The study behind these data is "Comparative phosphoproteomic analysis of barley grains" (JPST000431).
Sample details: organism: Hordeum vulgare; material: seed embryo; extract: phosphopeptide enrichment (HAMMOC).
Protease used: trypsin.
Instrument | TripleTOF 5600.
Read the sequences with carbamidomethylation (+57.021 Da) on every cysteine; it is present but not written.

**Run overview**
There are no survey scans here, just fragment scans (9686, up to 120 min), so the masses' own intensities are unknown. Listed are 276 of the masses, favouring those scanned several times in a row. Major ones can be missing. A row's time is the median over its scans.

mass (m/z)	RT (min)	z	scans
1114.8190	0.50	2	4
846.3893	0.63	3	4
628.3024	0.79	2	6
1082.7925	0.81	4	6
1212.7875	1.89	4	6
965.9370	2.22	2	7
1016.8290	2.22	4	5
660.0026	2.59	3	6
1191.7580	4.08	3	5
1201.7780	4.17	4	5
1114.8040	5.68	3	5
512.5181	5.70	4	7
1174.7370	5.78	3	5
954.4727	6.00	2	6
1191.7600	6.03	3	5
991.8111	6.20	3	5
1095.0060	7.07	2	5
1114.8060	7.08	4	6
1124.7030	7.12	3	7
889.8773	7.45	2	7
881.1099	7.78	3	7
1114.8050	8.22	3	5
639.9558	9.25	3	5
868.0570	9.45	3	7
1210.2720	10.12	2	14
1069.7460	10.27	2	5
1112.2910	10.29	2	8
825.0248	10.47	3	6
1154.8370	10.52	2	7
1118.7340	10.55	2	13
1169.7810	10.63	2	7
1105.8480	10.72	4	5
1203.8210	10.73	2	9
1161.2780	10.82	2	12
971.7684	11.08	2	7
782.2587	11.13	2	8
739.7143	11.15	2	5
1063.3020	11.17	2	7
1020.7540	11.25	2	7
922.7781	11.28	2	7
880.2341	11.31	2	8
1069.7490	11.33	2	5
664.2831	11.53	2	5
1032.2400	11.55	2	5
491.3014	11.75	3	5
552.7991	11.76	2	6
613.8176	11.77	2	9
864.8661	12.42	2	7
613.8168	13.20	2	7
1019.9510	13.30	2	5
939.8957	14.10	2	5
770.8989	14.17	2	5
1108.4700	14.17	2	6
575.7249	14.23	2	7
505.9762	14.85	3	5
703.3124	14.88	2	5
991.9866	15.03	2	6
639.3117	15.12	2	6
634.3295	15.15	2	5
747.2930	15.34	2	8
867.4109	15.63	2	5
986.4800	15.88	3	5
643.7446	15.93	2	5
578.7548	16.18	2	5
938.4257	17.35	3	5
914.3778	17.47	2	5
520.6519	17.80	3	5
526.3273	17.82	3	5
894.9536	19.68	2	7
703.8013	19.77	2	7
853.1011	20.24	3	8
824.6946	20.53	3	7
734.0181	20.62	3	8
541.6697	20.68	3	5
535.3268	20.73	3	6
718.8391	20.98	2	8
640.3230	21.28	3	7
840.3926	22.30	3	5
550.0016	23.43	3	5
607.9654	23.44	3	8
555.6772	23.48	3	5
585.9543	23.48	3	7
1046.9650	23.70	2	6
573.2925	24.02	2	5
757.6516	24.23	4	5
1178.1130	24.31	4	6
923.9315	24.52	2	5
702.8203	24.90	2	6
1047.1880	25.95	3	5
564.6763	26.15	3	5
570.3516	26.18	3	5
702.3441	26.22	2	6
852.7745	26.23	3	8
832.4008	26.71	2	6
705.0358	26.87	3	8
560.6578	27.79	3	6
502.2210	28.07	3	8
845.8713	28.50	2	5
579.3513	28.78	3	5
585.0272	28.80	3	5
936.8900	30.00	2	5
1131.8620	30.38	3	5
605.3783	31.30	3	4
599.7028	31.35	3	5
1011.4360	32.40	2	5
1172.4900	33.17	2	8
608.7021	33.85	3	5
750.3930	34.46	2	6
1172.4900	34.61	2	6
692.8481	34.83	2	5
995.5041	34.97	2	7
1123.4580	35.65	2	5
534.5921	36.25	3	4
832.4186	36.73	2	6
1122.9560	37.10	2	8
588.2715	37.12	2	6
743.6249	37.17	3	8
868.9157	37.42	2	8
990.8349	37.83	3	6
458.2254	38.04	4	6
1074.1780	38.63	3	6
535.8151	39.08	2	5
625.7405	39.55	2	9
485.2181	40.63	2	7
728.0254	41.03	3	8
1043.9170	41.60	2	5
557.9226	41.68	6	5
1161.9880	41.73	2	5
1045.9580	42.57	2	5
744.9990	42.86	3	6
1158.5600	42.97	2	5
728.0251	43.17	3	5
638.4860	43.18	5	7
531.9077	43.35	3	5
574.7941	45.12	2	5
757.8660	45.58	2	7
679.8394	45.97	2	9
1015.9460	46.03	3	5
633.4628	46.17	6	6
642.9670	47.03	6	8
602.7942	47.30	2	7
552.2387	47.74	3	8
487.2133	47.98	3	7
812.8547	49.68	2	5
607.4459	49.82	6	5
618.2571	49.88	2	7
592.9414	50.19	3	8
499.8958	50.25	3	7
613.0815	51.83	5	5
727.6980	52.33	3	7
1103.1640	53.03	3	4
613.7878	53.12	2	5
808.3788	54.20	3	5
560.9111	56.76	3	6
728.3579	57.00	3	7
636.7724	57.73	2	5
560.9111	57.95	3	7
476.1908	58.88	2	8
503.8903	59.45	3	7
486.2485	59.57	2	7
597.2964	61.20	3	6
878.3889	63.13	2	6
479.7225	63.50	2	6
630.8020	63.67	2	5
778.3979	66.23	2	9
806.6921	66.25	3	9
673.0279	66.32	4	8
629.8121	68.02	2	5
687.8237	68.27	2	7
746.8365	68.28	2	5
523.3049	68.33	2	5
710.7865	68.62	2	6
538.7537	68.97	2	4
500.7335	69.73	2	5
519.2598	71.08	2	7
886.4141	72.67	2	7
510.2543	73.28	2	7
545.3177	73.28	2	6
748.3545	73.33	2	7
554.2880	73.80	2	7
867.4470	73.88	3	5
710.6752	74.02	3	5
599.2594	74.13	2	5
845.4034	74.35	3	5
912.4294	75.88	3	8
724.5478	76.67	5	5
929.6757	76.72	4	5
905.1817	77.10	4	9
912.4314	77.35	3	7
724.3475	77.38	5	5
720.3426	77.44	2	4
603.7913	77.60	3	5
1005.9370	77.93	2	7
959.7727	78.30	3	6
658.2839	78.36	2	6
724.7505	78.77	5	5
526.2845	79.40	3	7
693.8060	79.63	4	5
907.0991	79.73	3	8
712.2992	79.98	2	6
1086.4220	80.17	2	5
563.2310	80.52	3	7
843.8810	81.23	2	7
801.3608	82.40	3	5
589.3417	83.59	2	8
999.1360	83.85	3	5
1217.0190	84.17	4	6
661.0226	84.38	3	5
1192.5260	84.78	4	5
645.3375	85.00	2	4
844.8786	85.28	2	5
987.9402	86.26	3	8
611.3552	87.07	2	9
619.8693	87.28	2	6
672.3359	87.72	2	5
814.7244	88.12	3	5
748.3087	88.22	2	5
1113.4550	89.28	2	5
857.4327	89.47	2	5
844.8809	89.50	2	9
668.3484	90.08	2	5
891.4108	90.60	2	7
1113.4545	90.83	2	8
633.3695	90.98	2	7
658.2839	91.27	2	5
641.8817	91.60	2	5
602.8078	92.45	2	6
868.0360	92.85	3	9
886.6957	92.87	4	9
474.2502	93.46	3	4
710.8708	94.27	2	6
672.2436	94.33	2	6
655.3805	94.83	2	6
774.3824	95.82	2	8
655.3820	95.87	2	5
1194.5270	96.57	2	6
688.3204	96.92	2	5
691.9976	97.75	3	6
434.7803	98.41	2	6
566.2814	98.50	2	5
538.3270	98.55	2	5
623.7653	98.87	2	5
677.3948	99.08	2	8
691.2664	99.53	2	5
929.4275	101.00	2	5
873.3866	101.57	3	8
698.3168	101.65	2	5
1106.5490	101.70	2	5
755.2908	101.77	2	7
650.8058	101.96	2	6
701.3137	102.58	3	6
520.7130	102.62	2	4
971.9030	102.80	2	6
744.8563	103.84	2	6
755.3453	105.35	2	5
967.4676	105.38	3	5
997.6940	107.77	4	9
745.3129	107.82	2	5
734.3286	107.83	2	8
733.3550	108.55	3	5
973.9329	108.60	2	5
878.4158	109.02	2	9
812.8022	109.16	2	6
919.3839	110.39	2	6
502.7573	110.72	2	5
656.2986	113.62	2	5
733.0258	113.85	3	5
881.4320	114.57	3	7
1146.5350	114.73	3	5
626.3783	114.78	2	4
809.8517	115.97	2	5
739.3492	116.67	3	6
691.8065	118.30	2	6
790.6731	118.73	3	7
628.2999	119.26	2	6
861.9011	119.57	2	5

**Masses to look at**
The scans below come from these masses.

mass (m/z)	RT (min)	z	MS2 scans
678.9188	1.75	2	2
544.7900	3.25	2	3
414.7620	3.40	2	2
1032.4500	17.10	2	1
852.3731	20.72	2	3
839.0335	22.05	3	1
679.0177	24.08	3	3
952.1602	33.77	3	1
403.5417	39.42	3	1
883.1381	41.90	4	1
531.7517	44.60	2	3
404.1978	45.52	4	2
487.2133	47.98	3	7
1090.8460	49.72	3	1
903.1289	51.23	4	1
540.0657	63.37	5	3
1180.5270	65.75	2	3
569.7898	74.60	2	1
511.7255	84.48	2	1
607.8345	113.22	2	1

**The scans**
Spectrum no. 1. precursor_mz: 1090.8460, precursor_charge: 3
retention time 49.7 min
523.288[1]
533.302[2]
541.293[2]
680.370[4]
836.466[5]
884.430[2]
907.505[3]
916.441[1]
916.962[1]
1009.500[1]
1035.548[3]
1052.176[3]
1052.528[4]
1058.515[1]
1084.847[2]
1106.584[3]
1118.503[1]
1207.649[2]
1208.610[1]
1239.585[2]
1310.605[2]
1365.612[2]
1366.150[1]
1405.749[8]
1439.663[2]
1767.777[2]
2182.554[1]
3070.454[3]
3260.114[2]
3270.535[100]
Peaks accounted for:
3270.54  parent
1405.75  y14
836.47  y8
680.37  y6
907.51  y9
1035.55  y10
1106.58  y11
3070.45  y29
541.29  b5
1084.85  parent-H2O³⁺
1310.61  b12
1365.61  y26²⁺
1767.78  b17-H3PO4
1439.66  b13
1239.59  b11
1207.65  y12
533.30  y5
1009.50  b9
916.44  y18²⁺
523.29  b5-H2O
1118.50  b21²⁺
Candidate: LSPKDPQQDETAEGSTT[Phospho]PTTAQAGVFGSLTR [low]; or LSPKDPQQDETAEGS[Phospho]TTPTTAQAGVFGSLTR [very low]; or LSPKDPQQDETAEGST[Phospho]TPTTAQAGVFGSLTR [very low]
Positional isomers that this scan does not fully resolve.

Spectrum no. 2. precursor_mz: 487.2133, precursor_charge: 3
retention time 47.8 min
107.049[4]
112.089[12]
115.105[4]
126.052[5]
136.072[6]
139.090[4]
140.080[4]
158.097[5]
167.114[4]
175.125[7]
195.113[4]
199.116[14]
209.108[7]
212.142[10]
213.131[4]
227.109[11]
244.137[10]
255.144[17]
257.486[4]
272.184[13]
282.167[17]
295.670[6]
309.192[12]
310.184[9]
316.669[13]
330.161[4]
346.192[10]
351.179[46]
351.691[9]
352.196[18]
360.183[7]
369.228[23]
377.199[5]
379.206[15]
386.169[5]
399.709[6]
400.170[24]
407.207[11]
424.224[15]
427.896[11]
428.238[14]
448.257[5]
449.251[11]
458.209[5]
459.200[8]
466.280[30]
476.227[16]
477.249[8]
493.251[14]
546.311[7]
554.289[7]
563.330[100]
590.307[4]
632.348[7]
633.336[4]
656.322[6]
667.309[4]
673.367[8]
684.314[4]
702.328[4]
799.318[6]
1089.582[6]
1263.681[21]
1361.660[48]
Peaks accounted for:
563.33  y5
466.28  y4
400.17  b6-H3PO4²⁺
369.23  y3
352.20  y3-NH3
255.14  y2-NH3
282.17  y5²⁺
476.23  b4-H3PO4
379.21  a3
316.67  b5-H3PO4²⁺
407.21  b3
449.25  y4-NH3
244.14  b2
546.31  y5-NH3
632.35  y6-H3PO4
799.32  b6-H3PO4
195.11  int. PP
Candidate: RSYS[Phospho]RS[Phospho]PPPPR [high]

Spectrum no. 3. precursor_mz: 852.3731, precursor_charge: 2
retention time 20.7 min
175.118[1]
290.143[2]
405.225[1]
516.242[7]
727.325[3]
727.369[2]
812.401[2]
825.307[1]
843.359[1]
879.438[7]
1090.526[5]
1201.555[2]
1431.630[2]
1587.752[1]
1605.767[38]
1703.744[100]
Peaks accounted for:
1703.74  parent
516.24  y4
879.44  b7
1090.53  b10-H3PO4
727.33  y7-H3PO4
1431.63  b13-H3PO4
290.14  y2
1201.56  y11-H3PO4
825.31  y7
843.36  parent-H2O²⁺
405.23  b3
175.12  y1
Candidate: TRFPYVDAAS[Phospho]PEDR [fairly high]

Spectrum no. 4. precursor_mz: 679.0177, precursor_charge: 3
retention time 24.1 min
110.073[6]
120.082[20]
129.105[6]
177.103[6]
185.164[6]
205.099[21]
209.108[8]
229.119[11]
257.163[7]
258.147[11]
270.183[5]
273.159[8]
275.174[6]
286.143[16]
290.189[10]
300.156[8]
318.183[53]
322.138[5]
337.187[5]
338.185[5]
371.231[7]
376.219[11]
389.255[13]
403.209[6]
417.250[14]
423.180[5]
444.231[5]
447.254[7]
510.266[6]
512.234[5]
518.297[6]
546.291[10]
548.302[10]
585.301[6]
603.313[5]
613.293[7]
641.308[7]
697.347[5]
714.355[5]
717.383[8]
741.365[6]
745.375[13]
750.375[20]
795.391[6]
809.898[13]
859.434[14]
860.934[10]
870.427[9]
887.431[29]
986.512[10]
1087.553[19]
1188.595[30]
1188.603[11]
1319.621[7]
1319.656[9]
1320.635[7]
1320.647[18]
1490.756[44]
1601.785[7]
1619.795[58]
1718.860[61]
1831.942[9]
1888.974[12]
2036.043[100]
Peaks accounted for:
318.18  b3
887.43  y8
205.10  b2
120.08  immonium F
750.38  y7
1087.55  y10
859.43  y16²⁺
417.25  b4
809.90  y15²⁺
745.38  y14²⁺
389.26  a4
258.15  y2-NH3
1188.60  y11
376.22  y3
986.51  y9
546.29  b5
290.19  a3
548.30  y5
870.43  y8-NH3
1319.66  y12
300.16  int. EGL
447.25  y4
1601.79  y15-NH3
257.16  y2-H2O
585.30  b6-H2O
518.30  a5
110.07  immonium H
177.10  a2
275.17  y2
444.23  y8²⁺
603.31  b6
270.18  int. GIV
Candidate: FGIVEGLMTTVHAMTATQK [high]

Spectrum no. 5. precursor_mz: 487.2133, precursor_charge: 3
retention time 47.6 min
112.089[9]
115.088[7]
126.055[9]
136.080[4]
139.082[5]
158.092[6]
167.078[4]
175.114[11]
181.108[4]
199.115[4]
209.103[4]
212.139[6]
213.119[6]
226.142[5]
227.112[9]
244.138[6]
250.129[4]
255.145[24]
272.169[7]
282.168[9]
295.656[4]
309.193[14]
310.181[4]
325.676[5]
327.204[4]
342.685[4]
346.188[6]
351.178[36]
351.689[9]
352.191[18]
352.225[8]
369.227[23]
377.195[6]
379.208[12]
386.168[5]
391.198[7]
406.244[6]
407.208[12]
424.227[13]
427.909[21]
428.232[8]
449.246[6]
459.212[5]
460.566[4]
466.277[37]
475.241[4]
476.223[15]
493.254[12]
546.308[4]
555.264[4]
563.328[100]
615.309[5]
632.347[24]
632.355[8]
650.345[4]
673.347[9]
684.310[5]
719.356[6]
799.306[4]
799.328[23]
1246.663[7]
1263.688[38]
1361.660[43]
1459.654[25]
The same precursor as scan 2 and at about the same time. Recurring here: that scan's b2, b3, y3, y4, y5 and y5²⁺.
Peaks accounted for:
563.33  y5
466.28  y4
255.15  y2-NH3
799.33  b6-H3PO4
369.23  y3
352.19  y3-NH3
476.22  b4-H3PO4
407.21  b3
379.21  a3
227.11  b2-NH3
282.17  y5²⁺
632.36  y6-H3PO4
272.17  y2
449.25  y4-NH3
244.14  b2
158.09  y1-NH3
546.31  y5-NH3
Candidate: RSYS[Phospho]RS[Phospho]PPPPR [fairly high]

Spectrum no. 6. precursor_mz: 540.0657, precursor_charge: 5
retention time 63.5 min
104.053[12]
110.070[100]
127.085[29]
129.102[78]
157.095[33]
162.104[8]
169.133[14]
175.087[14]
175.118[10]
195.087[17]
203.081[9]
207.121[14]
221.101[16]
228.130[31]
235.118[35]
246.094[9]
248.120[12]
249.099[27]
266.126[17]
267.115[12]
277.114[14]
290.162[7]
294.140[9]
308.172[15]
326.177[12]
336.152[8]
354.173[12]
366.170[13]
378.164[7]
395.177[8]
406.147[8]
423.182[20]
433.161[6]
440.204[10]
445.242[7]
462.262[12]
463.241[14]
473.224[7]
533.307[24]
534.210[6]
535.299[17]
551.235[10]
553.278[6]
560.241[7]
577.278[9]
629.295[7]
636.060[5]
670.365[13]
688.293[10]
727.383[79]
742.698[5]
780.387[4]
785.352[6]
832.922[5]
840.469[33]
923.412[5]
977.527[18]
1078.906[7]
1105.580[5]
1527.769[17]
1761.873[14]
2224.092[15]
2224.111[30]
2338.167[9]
Peaks accounted for:
110.07  immonium H
727.38  y7
129.10  a2
235.12  int. HP
157.10  b2
840.47  y8
228.13  b3
533.31  y5
977.53  y9
1527.77  y15
195.09  int. HG
266.13  int. HQ
2224.09  y21
308.17  int. HIG
1761.87  y17
670.37  y6
462.26  y4
104.05  immonium M
175.12  y1
2338.17  y22
473.22  b5
445.24  y4-NH3
832.92  y16²⁺
1105.58  y10
Candidate: GVAMNPVEHPHGGGNHQHIGHASTVR [high]

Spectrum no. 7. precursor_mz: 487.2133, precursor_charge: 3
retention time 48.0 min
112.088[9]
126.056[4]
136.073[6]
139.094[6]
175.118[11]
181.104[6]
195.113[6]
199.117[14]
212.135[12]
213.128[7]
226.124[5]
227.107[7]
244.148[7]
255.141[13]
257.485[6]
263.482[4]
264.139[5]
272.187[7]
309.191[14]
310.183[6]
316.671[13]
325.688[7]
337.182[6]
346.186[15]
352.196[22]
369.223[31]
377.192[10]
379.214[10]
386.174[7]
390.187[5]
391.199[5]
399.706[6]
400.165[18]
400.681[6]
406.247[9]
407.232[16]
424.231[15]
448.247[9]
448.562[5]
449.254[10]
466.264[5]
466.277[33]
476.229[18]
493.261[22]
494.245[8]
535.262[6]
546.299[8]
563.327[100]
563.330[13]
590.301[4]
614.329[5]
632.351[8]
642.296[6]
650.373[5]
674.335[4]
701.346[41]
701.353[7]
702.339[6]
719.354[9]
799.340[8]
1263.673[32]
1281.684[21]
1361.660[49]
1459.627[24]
Peaks accounted for:
466.28  y4
369.22  y3
1459.63  parent
352.20  y3-NH3
476.23  b4-H3PO4
400.17  b6-H3PO4²⁺
316.67  b5-H3PO4²⁺
563.33  y5
255.14  y2-NH3
175.12  y1
449.25  y4-NH3
379.21  a3
112.09  immonium R-NH3
546.30  y5-NH3
632.35  y6-H3PO4
799.34  b6-H3PO4
136.07  immonium Y
Candidate: RSYS[Phospho]RS[Phospho]PPPPR [low]; or RS[Phospho]YSRS[Phospho]PPPPR [low]
Positional isomers that this scan does not fully resolve.

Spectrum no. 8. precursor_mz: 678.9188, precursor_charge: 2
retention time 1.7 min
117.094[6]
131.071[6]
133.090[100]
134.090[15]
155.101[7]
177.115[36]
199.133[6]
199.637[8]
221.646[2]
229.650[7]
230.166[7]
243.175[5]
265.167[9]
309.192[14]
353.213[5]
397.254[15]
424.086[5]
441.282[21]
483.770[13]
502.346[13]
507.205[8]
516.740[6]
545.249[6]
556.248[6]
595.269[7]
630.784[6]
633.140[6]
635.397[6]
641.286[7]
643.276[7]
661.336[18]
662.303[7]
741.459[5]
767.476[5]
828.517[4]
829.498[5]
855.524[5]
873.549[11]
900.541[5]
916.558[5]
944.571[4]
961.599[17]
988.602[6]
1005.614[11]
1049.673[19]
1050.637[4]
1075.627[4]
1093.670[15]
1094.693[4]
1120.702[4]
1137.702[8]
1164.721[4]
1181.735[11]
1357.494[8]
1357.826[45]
Peaks accounted for: none
Candidate: unassigned

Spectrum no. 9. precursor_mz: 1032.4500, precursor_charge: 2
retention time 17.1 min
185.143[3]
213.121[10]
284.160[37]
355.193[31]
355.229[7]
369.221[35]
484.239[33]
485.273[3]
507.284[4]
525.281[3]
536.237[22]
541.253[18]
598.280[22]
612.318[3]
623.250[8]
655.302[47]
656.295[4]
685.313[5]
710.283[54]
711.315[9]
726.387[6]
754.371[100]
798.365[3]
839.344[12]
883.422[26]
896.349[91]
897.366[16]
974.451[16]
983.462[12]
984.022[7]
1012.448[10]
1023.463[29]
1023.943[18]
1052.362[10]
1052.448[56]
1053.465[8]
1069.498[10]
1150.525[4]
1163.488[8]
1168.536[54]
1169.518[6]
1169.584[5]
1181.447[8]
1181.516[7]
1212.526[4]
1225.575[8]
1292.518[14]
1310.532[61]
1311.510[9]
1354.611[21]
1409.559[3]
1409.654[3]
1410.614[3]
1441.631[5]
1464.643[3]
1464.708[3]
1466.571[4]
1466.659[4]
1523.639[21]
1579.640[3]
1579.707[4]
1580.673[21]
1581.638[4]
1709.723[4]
Peaks accounted for:
754.37  b9
896.35  y8
1310.53  y12
1052.45  y10
1168.54  b13
710.28  y6
655.30  b8
284.16  b3
369.22  y3
484.24  b5
355.19  b4
1023.46  parent-H2O²⁺
883.42  b10
598.28  b7
1580.67  y16
1523.64  y15
1354.61  b15
541.25  b6
1023.94  parent-NH3²⁺
1292.52  y12-H2O
839.34  y7
983.46  parent-H3PO4²⁺
213.12  b2
1069.50  b12
1012.45  b11
1163.49  y11-H2O
1225.58  b14
623.25  y5
1441.63  b16
1150.53  b13-H2O
1212.53  y12-H3PO4
1709.72  y17
525.28  y5-H3PO4
612.32  y6-H3PO4
798.37  y8-H3PO4
Candidate: [Acetyl]-AVAAEGGGVEEGVGESSS[Phospho]PPR [fairly high]; or [Acetyl]-AVAAEGGGVEEGVGESS[Phospho]SPPR [very low]
Positional isomers that this scan does not fully resolve.

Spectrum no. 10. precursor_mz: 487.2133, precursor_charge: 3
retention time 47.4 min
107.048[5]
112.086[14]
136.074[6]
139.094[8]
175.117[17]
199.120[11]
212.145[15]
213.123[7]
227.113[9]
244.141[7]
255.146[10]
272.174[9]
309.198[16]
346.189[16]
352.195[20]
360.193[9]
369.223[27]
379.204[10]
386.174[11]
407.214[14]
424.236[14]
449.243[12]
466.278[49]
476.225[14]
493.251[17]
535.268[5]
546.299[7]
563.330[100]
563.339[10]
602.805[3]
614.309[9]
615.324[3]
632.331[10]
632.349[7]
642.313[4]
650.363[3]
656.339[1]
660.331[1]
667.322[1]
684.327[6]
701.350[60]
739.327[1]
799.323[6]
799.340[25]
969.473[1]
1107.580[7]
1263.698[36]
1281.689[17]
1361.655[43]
The same precursor as scan 2 and at about the same time. Shared peaks include that scan's b2, y3, y4 and y5.
Peaks accounted for:
563.33  y5
466.28  y4
369.22  y3
352.20  y3-NH3
175.12  y1
476.23  b4-H3PO4
112.09  immonium R-NH3
449.24  y4-NH3
379.20  a3
632.33  b5-H3PO4
255.15  y2-NH3
227.11  b2-NH3
272.17  y2
546.30  y5-NH3
244.14  b2
632.35  y6-H3PO4
136.07  immonium Y
799.32  b6-H3PO4
Candidate: RSYS[Phospho]RS[Phospho]PPPPR [fairly high]

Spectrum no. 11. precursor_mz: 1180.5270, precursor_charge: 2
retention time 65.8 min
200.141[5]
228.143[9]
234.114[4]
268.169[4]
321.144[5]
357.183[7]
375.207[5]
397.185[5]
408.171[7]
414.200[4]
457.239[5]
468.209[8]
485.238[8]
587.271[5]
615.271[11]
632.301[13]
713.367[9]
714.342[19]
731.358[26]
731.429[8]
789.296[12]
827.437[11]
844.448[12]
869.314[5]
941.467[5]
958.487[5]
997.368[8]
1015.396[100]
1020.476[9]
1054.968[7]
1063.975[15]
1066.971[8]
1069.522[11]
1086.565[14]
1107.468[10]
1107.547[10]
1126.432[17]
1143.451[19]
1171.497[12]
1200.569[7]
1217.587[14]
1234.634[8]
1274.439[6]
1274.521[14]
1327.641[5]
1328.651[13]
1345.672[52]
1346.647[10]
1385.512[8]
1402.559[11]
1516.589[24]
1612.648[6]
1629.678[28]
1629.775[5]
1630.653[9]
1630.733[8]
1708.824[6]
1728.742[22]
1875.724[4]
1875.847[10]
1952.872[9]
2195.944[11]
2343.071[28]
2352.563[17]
Peaks accounted for:
1015.40  y9
1345.67  b12
1629.68  y14
731.36  b7
1516.59  y13
1728.74  y15
714.34  b7-NH3
1143.45  y10
1126.43  y10-NH3
1063.98  b19²⁺
1217.59  b11
1086.57  b10
1328.65  b12-NH3
632.30  b6
789.30  y7
844.45  b8
827.44  b8-NH3
615.27  b6-NH3
1069.52  b10-NH3
1402.56  y12
2195.94  b20-H2O
1875.85  y16
1952.87  b17
1020.48  b18²⁺
713.37  b7-H2O
1066.97  y19²⁺
1385.51  y12-NH3
997.37  y9-H2O
468.21  b5-NH3
485.24  b5
357.18  b3
1054.97  b19-H2O²⁺
1200.57  b11-NH3
408.17  y4
1708.82  b15
1612.65  y14-NH3
457.24  a5
958.49  b9
200.14  a2
321.14  y3
941.47  b9-NH3
1327.64  b12-H2O
414.20  b4
Candidate: NLEGAFVLNQMQPEHDESSSQ [high]

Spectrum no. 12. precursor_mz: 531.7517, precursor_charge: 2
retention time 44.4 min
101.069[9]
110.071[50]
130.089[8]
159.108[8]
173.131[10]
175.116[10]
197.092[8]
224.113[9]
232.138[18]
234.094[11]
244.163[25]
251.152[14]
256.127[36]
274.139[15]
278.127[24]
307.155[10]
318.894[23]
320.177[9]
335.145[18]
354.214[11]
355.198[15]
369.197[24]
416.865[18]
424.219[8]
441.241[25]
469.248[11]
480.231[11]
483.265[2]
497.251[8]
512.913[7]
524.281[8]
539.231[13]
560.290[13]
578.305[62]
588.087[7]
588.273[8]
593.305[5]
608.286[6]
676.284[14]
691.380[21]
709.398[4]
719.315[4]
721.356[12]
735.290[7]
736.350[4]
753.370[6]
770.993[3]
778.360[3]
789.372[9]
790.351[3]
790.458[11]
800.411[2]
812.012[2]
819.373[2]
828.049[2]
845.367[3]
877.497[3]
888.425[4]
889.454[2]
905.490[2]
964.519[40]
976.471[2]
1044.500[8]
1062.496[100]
Peaks accounted for:
1062.50  parent
578.31  y5-H3PO4
110.07  immonium H
256.13  b3-H2O
244.16  y2
441.24  y4-H3PO4
691.38  y6-H3PO4
274.14  b3
355.20  y3-NH3
676.28  y5
539.23  y4
721.36  b7-H3PO4
354.21  y3-H2O
790.46  y7-H3PO4
789.37  y6
524.28  b5
593.31  b6-H3PO4
888.43  y7
877.50  y8-H3PO4
Candidate: SSVLHS[Phospho]QPK [high]

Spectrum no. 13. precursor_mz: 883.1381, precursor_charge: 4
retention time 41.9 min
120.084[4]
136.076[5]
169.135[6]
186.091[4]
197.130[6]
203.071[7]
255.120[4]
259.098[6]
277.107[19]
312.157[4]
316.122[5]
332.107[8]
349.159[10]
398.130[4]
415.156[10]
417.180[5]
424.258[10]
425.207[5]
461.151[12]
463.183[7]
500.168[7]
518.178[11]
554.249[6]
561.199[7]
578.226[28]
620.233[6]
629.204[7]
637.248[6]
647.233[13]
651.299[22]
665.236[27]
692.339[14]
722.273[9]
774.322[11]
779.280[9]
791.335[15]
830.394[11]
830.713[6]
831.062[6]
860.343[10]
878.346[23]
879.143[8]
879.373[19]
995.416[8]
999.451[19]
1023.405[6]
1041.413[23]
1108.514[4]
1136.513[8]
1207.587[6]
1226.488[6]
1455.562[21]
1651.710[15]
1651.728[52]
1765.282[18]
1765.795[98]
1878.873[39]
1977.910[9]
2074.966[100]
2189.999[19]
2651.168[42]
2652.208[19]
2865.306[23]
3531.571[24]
Peaks accounted for:
2074.97  y18
1765.80  y15
1878.87  y16
665.24  b6
878.35  b9
2865.31  y26
1041.41  b10
651.30  y5
1455.56  b14
2190.00  y19
999.45  y8
2652.21  y23
1651.71  b16
692.34  y18³⁺
647.23  b6-H2O
461.15  b4
518.18  b5
424.26  int. PVLN
860.34  b9-H2O
415.16  int. GQND
722.27  b7
1977.91  y17
779.28  b8
332.11  b3
1136.51  y9
500.17  b5-H2O
463.18  int. EEGF
637.25  a6
1023.41  b10-H2O
169.14  int. PV-CO
1226.49  b12
554.25  y4
197.13  int. PV
136.08  immonium Y
425.21  y3
312.16  int. DPV
Candidate: SDEEGFGGVYGQNDPVLNPGTEMHPNHPEYDK [high]

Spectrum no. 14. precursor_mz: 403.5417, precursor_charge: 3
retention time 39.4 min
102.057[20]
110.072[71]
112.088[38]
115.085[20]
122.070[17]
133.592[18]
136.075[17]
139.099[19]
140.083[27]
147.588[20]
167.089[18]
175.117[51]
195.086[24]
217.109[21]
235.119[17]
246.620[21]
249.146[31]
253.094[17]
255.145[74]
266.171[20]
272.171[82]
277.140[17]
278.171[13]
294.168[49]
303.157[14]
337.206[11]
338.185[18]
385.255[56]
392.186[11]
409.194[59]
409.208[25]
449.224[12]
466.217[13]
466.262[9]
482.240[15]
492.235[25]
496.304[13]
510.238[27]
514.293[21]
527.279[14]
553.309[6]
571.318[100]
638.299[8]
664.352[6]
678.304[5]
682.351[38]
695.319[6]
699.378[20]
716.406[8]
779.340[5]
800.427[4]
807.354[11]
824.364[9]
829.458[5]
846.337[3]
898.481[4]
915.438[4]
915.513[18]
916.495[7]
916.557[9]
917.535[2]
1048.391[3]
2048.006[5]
Peaks accounted for:
571.32  y5
272.17  y2
255.15  y2-NH3
110.07  immonium H
409.19  b3
385.26  y3
175.12  y1
294.17  b2
682.35  y6-NH3
510.24  b4
492.24  b4-H2O
246.62  b4-H2O²⁺
514.29  y4
699.38  y6
147.59  b2²⁺
266.17  a2
277.14  b2-NH3
253.09  int. HD
449.22  y8-H2O²⁺
824.36  b7
638.30  b5
553.31  y5-H2O
695.32  b6
678.30  b6-NH3
915.44  y8
800.43  y7
Candidate: RHDTQGELPR [high]

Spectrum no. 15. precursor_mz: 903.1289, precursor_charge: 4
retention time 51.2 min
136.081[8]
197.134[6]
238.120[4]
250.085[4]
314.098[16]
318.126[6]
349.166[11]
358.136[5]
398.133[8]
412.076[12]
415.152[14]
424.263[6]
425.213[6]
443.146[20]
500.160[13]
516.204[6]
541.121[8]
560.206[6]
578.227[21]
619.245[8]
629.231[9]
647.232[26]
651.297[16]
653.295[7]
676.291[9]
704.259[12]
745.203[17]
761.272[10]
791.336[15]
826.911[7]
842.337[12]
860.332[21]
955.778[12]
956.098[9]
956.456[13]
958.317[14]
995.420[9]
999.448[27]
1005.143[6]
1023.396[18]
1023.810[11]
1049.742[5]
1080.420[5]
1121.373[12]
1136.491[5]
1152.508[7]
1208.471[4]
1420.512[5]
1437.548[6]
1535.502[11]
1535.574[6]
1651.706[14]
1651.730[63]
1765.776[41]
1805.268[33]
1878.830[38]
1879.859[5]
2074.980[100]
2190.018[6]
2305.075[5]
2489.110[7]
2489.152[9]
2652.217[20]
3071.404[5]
Relative to scan 13, this peptide measures about 79.96 Da heavier. Shared peaks include scan 13's y5, y8, y9, y15, y18, y19 and y23. Shifted by that mass: scan 13's b3 to 412.08, b4 to 541.12, b6 to 745.20, b9 to 958.32, b10 to 1121.37.
Peaks accounted for:
2074.98  y18
1765.78  y15
1878.83  y16
999.45  y8
647.23  b6-H3PO4
860.33  b9-H3PO4
2652.22  y23
443.15  b4-H3PO4
1023.40  b10-H3PO4
745.20  b6
314.10  b3-H3PO4
651.30  y5
958.32  b9
1651.71  y14
500.16  b5-H3PO4
955.78  y26³⁺
412.08  b3
704.26  b7-H3PO4
1121.37  b10
1535.50  b14
1023.81  y28³⁺
761.27  b8-H3PO4
541.12  b4
1152.51  y20²⁺
2489.11  y22
1437.55  b14-H3PO4
2190.02  y19
1420.51  b13
1080.42  b11-H3PO4
358.14  int. QND
1136.49  y9
1208.47  b12-H3PO4
Candidate: S[Phospho]DEEGFGGVYGQNDPVLNPGTEMHPNHPEYDK [high]

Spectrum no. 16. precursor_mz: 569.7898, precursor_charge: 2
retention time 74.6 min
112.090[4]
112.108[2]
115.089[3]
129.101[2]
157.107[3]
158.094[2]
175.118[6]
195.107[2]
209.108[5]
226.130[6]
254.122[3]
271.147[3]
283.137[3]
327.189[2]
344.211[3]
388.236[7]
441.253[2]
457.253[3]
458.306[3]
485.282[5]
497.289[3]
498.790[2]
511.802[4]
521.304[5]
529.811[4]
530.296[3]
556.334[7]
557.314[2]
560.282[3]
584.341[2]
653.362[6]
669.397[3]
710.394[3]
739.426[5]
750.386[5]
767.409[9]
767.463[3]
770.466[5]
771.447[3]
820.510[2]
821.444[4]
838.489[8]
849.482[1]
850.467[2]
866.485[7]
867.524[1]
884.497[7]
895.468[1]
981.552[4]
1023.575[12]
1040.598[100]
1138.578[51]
Peaks accounted for:
767.41  b8-H3PO4
884.50  y9-H3PO4
388.24  y4
866.49  b9-H3PO4
653.36  b6-H3PO4
175.12  y1
485.28  b4
770.47  y8-H3PO4
254.12  b2-NH3
669.40  y7-H3PO4
457.25  y5-H3PO4
710.39  b7-H3PO4
157.11  y1-H2O
271.15  b2
158.09  y1-NH3
584.34  b5
327.19  b6-H3PO4²⁺
Candidate: RNTLVS[Phospho]GGVR [high]

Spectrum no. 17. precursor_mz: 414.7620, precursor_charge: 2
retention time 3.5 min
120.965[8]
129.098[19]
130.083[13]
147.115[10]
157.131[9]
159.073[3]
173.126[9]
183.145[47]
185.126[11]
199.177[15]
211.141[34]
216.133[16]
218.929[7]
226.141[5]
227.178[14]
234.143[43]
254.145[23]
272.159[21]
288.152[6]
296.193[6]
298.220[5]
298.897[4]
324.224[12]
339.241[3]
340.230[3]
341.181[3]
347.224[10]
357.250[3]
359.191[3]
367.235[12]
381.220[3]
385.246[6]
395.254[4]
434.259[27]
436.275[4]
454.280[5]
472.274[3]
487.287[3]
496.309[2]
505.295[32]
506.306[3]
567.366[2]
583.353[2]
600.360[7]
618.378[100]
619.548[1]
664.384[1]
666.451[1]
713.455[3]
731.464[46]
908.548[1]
Peaks accounted for:
618.38  y6
183.15  a2
731.46  y7
234.14  y2
211.14  b2
505.30  y5
434.26  y4
272.16  int. LAS
216.13  y2-H2O
130.08  y1-NH3
324.22  b3
185.13  int. LA
347.22  y3
147.12  y1
157.13  int. LA-CO
600.36  y6-H2O
288.15  int. SLS
359.19  int. ASLS
713.46  y7-H2O
487.29  y5-H2O
Candidate: PLLASLSK [high]

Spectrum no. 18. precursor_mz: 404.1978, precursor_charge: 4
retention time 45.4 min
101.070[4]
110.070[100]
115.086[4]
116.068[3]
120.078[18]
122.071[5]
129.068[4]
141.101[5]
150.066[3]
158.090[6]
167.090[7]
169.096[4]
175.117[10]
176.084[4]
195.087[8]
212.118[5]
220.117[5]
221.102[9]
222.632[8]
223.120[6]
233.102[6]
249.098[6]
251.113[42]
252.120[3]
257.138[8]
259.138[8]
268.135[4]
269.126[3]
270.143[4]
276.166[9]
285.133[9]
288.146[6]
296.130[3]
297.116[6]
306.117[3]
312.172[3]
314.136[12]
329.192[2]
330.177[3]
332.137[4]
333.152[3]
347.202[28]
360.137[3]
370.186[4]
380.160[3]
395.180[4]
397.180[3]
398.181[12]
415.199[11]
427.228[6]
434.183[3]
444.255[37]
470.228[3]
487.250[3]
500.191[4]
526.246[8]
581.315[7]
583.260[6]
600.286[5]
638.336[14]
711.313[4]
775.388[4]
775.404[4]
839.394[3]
Peaks accounted for:
110.07  immonium H
251.11  b2
444.26  y4
347.20  y3
120.08  immonium F
638.34  y6
398.18  b3
175.12  y1
285.13  int. HF
276.17  y2
195.09  int. HG
259.14  y7³⁺
222.63  y4²⁺
257.14  int. HF-CO
526.25  b4
581.32  y5
167.09  int. HG-CO
427.23  y4-NH3
158.09  y1-NH3
223.12  a2
583.26  b5
233.10  b2-H2O
600.29  y11-NH3²⁺
141.10  int. PA-CO
270.14  int. PAT
169.10  int. PA
101.07  immonium Q
775.39  y7
370.19  a3
711.31  b6
330.18  y3-NH3
333.15  int. FQG
329.19  y3-H2O
Candidate: [Acetyl]-AHFQGQQHGHPATR [high]

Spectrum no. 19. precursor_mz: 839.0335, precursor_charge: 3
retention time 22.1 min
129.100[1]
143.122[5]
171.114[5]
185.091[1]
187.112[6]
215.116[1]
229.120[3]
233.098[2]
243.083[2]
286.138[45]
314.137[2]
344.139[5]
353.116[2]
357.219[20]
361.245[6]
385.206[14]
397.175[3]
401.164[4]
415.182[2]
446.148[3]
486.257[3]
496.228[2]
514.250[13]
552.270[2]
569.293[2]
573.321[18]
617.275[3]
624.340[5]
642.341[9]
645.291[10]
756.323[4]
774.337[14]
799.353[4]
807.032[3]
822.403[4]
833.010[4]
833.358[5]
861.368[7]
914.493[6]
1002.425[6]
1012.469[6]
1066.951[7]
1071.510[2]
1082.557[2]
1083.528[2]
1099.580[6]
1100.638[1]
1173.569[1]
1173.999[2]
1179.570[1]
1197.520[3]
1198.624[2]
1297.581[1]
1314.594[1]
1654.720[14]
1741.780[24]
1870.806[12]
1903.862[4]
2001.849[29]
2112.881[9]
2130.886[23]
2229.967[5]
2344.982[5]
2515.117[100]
Peaks accounted for:
286.14  b3
2001.85  y19
1741.78  y17
2130.89  y20
573.32  y5
774.34  b7
385.21  b4
1654.72  y16
514.25  b5
1870.81  y18
645.29  b6
642.34  y6-H3PO4
2112.88  y20-H2O
861.37  b8
361.25  y3
1012.47  y9
1099.58  y11-H3PO4
914.49  y9-H3PO4
833.36  parent-NH3³⁺
2229.97  y21
2344.98  y22
171.11  b2
401.16  int. DADV
822.40  y17-H3PO4²⁺
799.35  y15²⁺
1903.86  y19-H3PO4
756.32  b7-H2O
229.12  int. LD
486.26  a5
314.14  int. PDT
1083.53  y10
1198.62  y12-H3PO4
Candidate: GLDVEMESGDADVNAGSKS[Phospho]PDTLK [fairly high]; or GLDVEMESGDADVNAGS[Phospho]KSPDTLK [very low]
Positional isomers that this scan does not fully resolve.

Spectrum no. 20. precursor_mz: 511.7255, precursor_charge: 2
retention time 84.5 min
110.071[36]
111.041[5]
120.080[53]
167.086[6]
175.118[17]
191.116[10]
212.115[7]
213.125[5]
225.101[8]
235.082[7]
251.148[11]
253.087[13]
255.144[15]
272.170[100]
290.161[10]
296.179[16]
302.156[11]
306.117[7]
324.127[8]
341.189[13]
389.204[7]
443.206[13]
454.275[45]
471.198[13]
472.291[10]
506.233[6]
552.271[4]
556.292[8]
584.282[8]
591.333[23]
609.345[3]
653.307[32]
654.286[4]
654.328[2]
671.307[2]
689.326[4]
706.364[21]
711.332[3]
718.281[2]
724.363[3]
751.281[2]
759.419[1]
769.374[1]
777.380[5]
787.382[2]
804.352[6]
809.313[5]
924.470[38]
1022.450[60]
Peaks accounted for:
272.17  y2
1022.45  parent
120.08  immonium F
454.28  y4-H3PO4
110.07  immonium H
653.31  b6-H3PO4
591.33  y5-H3PO4
706.36  y6-H3PO4
175.12  y1
255.14  y2-NH3
341.19  y3-H3PO4
471.20  b4
443.21  a4
251.15  int. HI
191.12  a2
324.13  int. ADH
584.28  b5
389.20  y7-H3PO4²⁺
804.35  y6
689.33  y5
671.31  y5-H2O
751.28  b6
Candidate: FADHIS[Phospho]PR [high]

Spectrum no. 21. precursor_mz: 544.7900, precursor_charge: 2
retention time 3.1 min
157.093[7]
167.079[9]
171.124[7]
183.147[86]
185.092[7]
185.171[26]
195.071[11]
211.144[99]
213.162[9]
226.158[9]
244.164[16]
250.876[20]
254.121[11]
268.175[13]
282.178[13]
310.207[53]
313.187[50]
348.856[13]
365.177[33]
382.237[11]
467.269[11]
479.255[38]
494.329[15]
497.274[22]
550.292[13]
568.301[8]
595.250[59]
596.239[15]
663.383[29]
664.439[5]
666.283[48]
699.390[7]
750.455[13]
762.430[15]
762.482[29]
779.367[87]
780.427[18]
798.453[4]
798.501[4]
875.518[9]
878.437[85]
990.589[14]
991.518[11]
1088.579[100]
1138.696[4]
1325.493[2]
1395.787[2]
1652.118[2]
Peaks accounted for:
211.14  b2
779.37  y7
183.15  a2
878.44  y8
595.25  y5
310.21  b3
313.19  y3-H3PO4
666.28  y6
497.27  y5-H3PO4
244.16  y2
494.33  b5
282.18  int. LAP
991.52  y9
167.08  int. PS-H2O
568.30  y6-H3PO4
185.09  int. PS
Candidate: PLVLAPSS[Phospho]PK [fairly high]; or PLVLAPS[Phospho]SPK [very low]
Positional isomers that this scan does not fully resolve.

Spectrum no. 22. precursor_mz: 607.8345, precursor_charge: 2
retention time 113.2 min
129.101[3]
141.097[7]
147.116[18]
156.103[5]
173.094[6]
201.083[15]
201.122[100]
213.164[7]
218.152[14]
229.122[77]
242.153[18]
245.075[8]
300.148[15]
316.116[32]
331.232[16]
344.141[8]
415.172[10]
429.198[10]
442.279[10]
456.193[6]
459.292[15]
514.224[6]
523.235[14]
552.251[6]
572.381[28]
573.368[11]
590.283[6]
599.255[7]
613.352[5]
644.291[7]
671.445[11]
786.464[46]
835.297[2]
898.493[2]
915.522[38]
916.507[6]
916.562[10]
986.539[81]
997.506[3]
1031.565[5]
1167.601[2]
Peaks accounted for:
201.12  a2
986.54  y9
229.12  b2
786.46  y7
915.52  y8
316.12  int. AED
572.38  y5
331.23  y3
459.29  y4
218.15  y2
671.45  y6
429.20  b4
245.08  int. ED
129.10  y1-H2O
997.51  b9
898.49  y8-NH3
Candidate: DLAEDVLQLAK [high]

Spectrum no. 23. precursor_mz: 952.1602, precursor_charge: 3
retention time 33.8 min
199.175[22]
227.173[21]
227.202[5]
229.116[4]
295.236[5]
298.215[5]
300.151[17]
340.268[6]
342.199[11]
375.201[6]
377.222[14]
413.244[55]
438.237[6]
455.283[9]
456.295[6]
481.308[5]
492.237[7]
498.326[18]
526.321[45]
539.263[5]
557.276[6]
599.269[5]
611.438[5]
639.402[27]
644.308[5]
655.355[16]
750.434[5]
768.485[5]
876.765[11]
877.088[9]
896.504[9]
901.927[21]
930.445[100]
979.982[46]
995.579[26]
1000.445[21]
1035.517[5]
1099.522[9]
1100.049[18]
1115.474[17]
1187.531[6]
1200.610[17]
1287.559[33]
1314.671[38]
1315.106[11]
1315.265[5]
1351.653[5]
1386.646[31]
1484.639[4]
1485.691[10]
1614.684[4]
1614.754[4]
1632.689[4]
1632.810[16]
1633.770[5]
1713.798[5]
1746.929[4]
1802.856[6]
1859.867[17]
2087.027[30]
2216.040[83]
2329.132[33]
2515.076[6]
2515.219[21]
Peaks accounted for:
930.45  y18²⁺
2216.04  y21
979.98  y19²⁺
526.32  b5
1314.67  y25²⁺
2329.13  y22
1287.56  y12
1386.65  y13
2087.03  y20
639.40  b6
995.58  b9
227.17  b2
2515.22  y24
1000.45  y9
901.93  y17²⁺
498.33  a5
1115.47  y10
1859.87  y18
1200.61  y23²⁺
377.22  y3
342.20  int. ILD
876.77  y25³⁺
1485.69  y14
455.28  b4
896.50  b8
1099.52  y21-H2O²⁺
492.24  y4
375.20  int. GGIF
1802.86  y17
1035.52  y20-NH3²⁺
750.43  b7-H2O
1614.75  y15-H2O
229.12  int. LD
Candidate: IILDAIEQVGGIFVVTADHGNAEDMVK [high]

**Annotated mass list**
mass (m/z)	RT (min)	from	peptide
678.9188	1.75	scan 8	unknown
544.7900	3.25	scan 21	PLVLAPSS[Phospho]PK (site uncertain)
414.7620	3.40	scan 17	PLLASLSK
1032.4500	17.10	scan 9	[Acetyl]-AVAAEGGGVEEGVGESSS[Phospho]PPR (site uncertain)
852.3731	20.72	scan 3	TRFPYVDAAS[Phospho]PEDR
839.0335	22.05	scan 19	GLDVEMESGDADVNAGSKS[Phospho]PDTLK (site uncertain)
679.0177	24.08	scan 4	FGIVEGLMTTVHAMTATQK
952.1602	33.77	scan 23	IILDAIEQVGGIFVVTADHGNAEDMVK
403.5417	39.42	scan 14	RHDTQGELPR
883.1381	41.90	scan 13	SDEEGFGGVYGQNDPVLNPGTEMHPNHPEYDK
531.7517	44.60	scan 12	SSVLHS[Phospho]QPK
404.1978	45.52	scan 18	[Acetyl]-AHFQGQQHGHPATR
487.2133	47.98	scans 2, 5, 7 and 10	RSYS[Phospho]RS[Phospho]PPPPR
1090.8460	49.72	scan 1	LSPKDPQQDETAEGSTT[Phospho]PTTAQAGVFGSLTR (site uncertain)
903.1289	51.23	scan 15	S[Phospho]DEEGFGGVYGQNDPVLNPGTEMHPNHPEYDK
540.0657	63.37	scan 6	GVAMNPVEHPHGGGNHQHIGHASTVR
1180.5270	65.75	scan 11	NLEGAFVLNQMQPEHDESSSQ
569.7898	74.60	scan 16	RNTLVS[Phospho]GGVR
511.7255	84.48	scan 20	FADHIS[Phospho]PR
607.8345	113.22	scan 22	DLAEDVLQLAK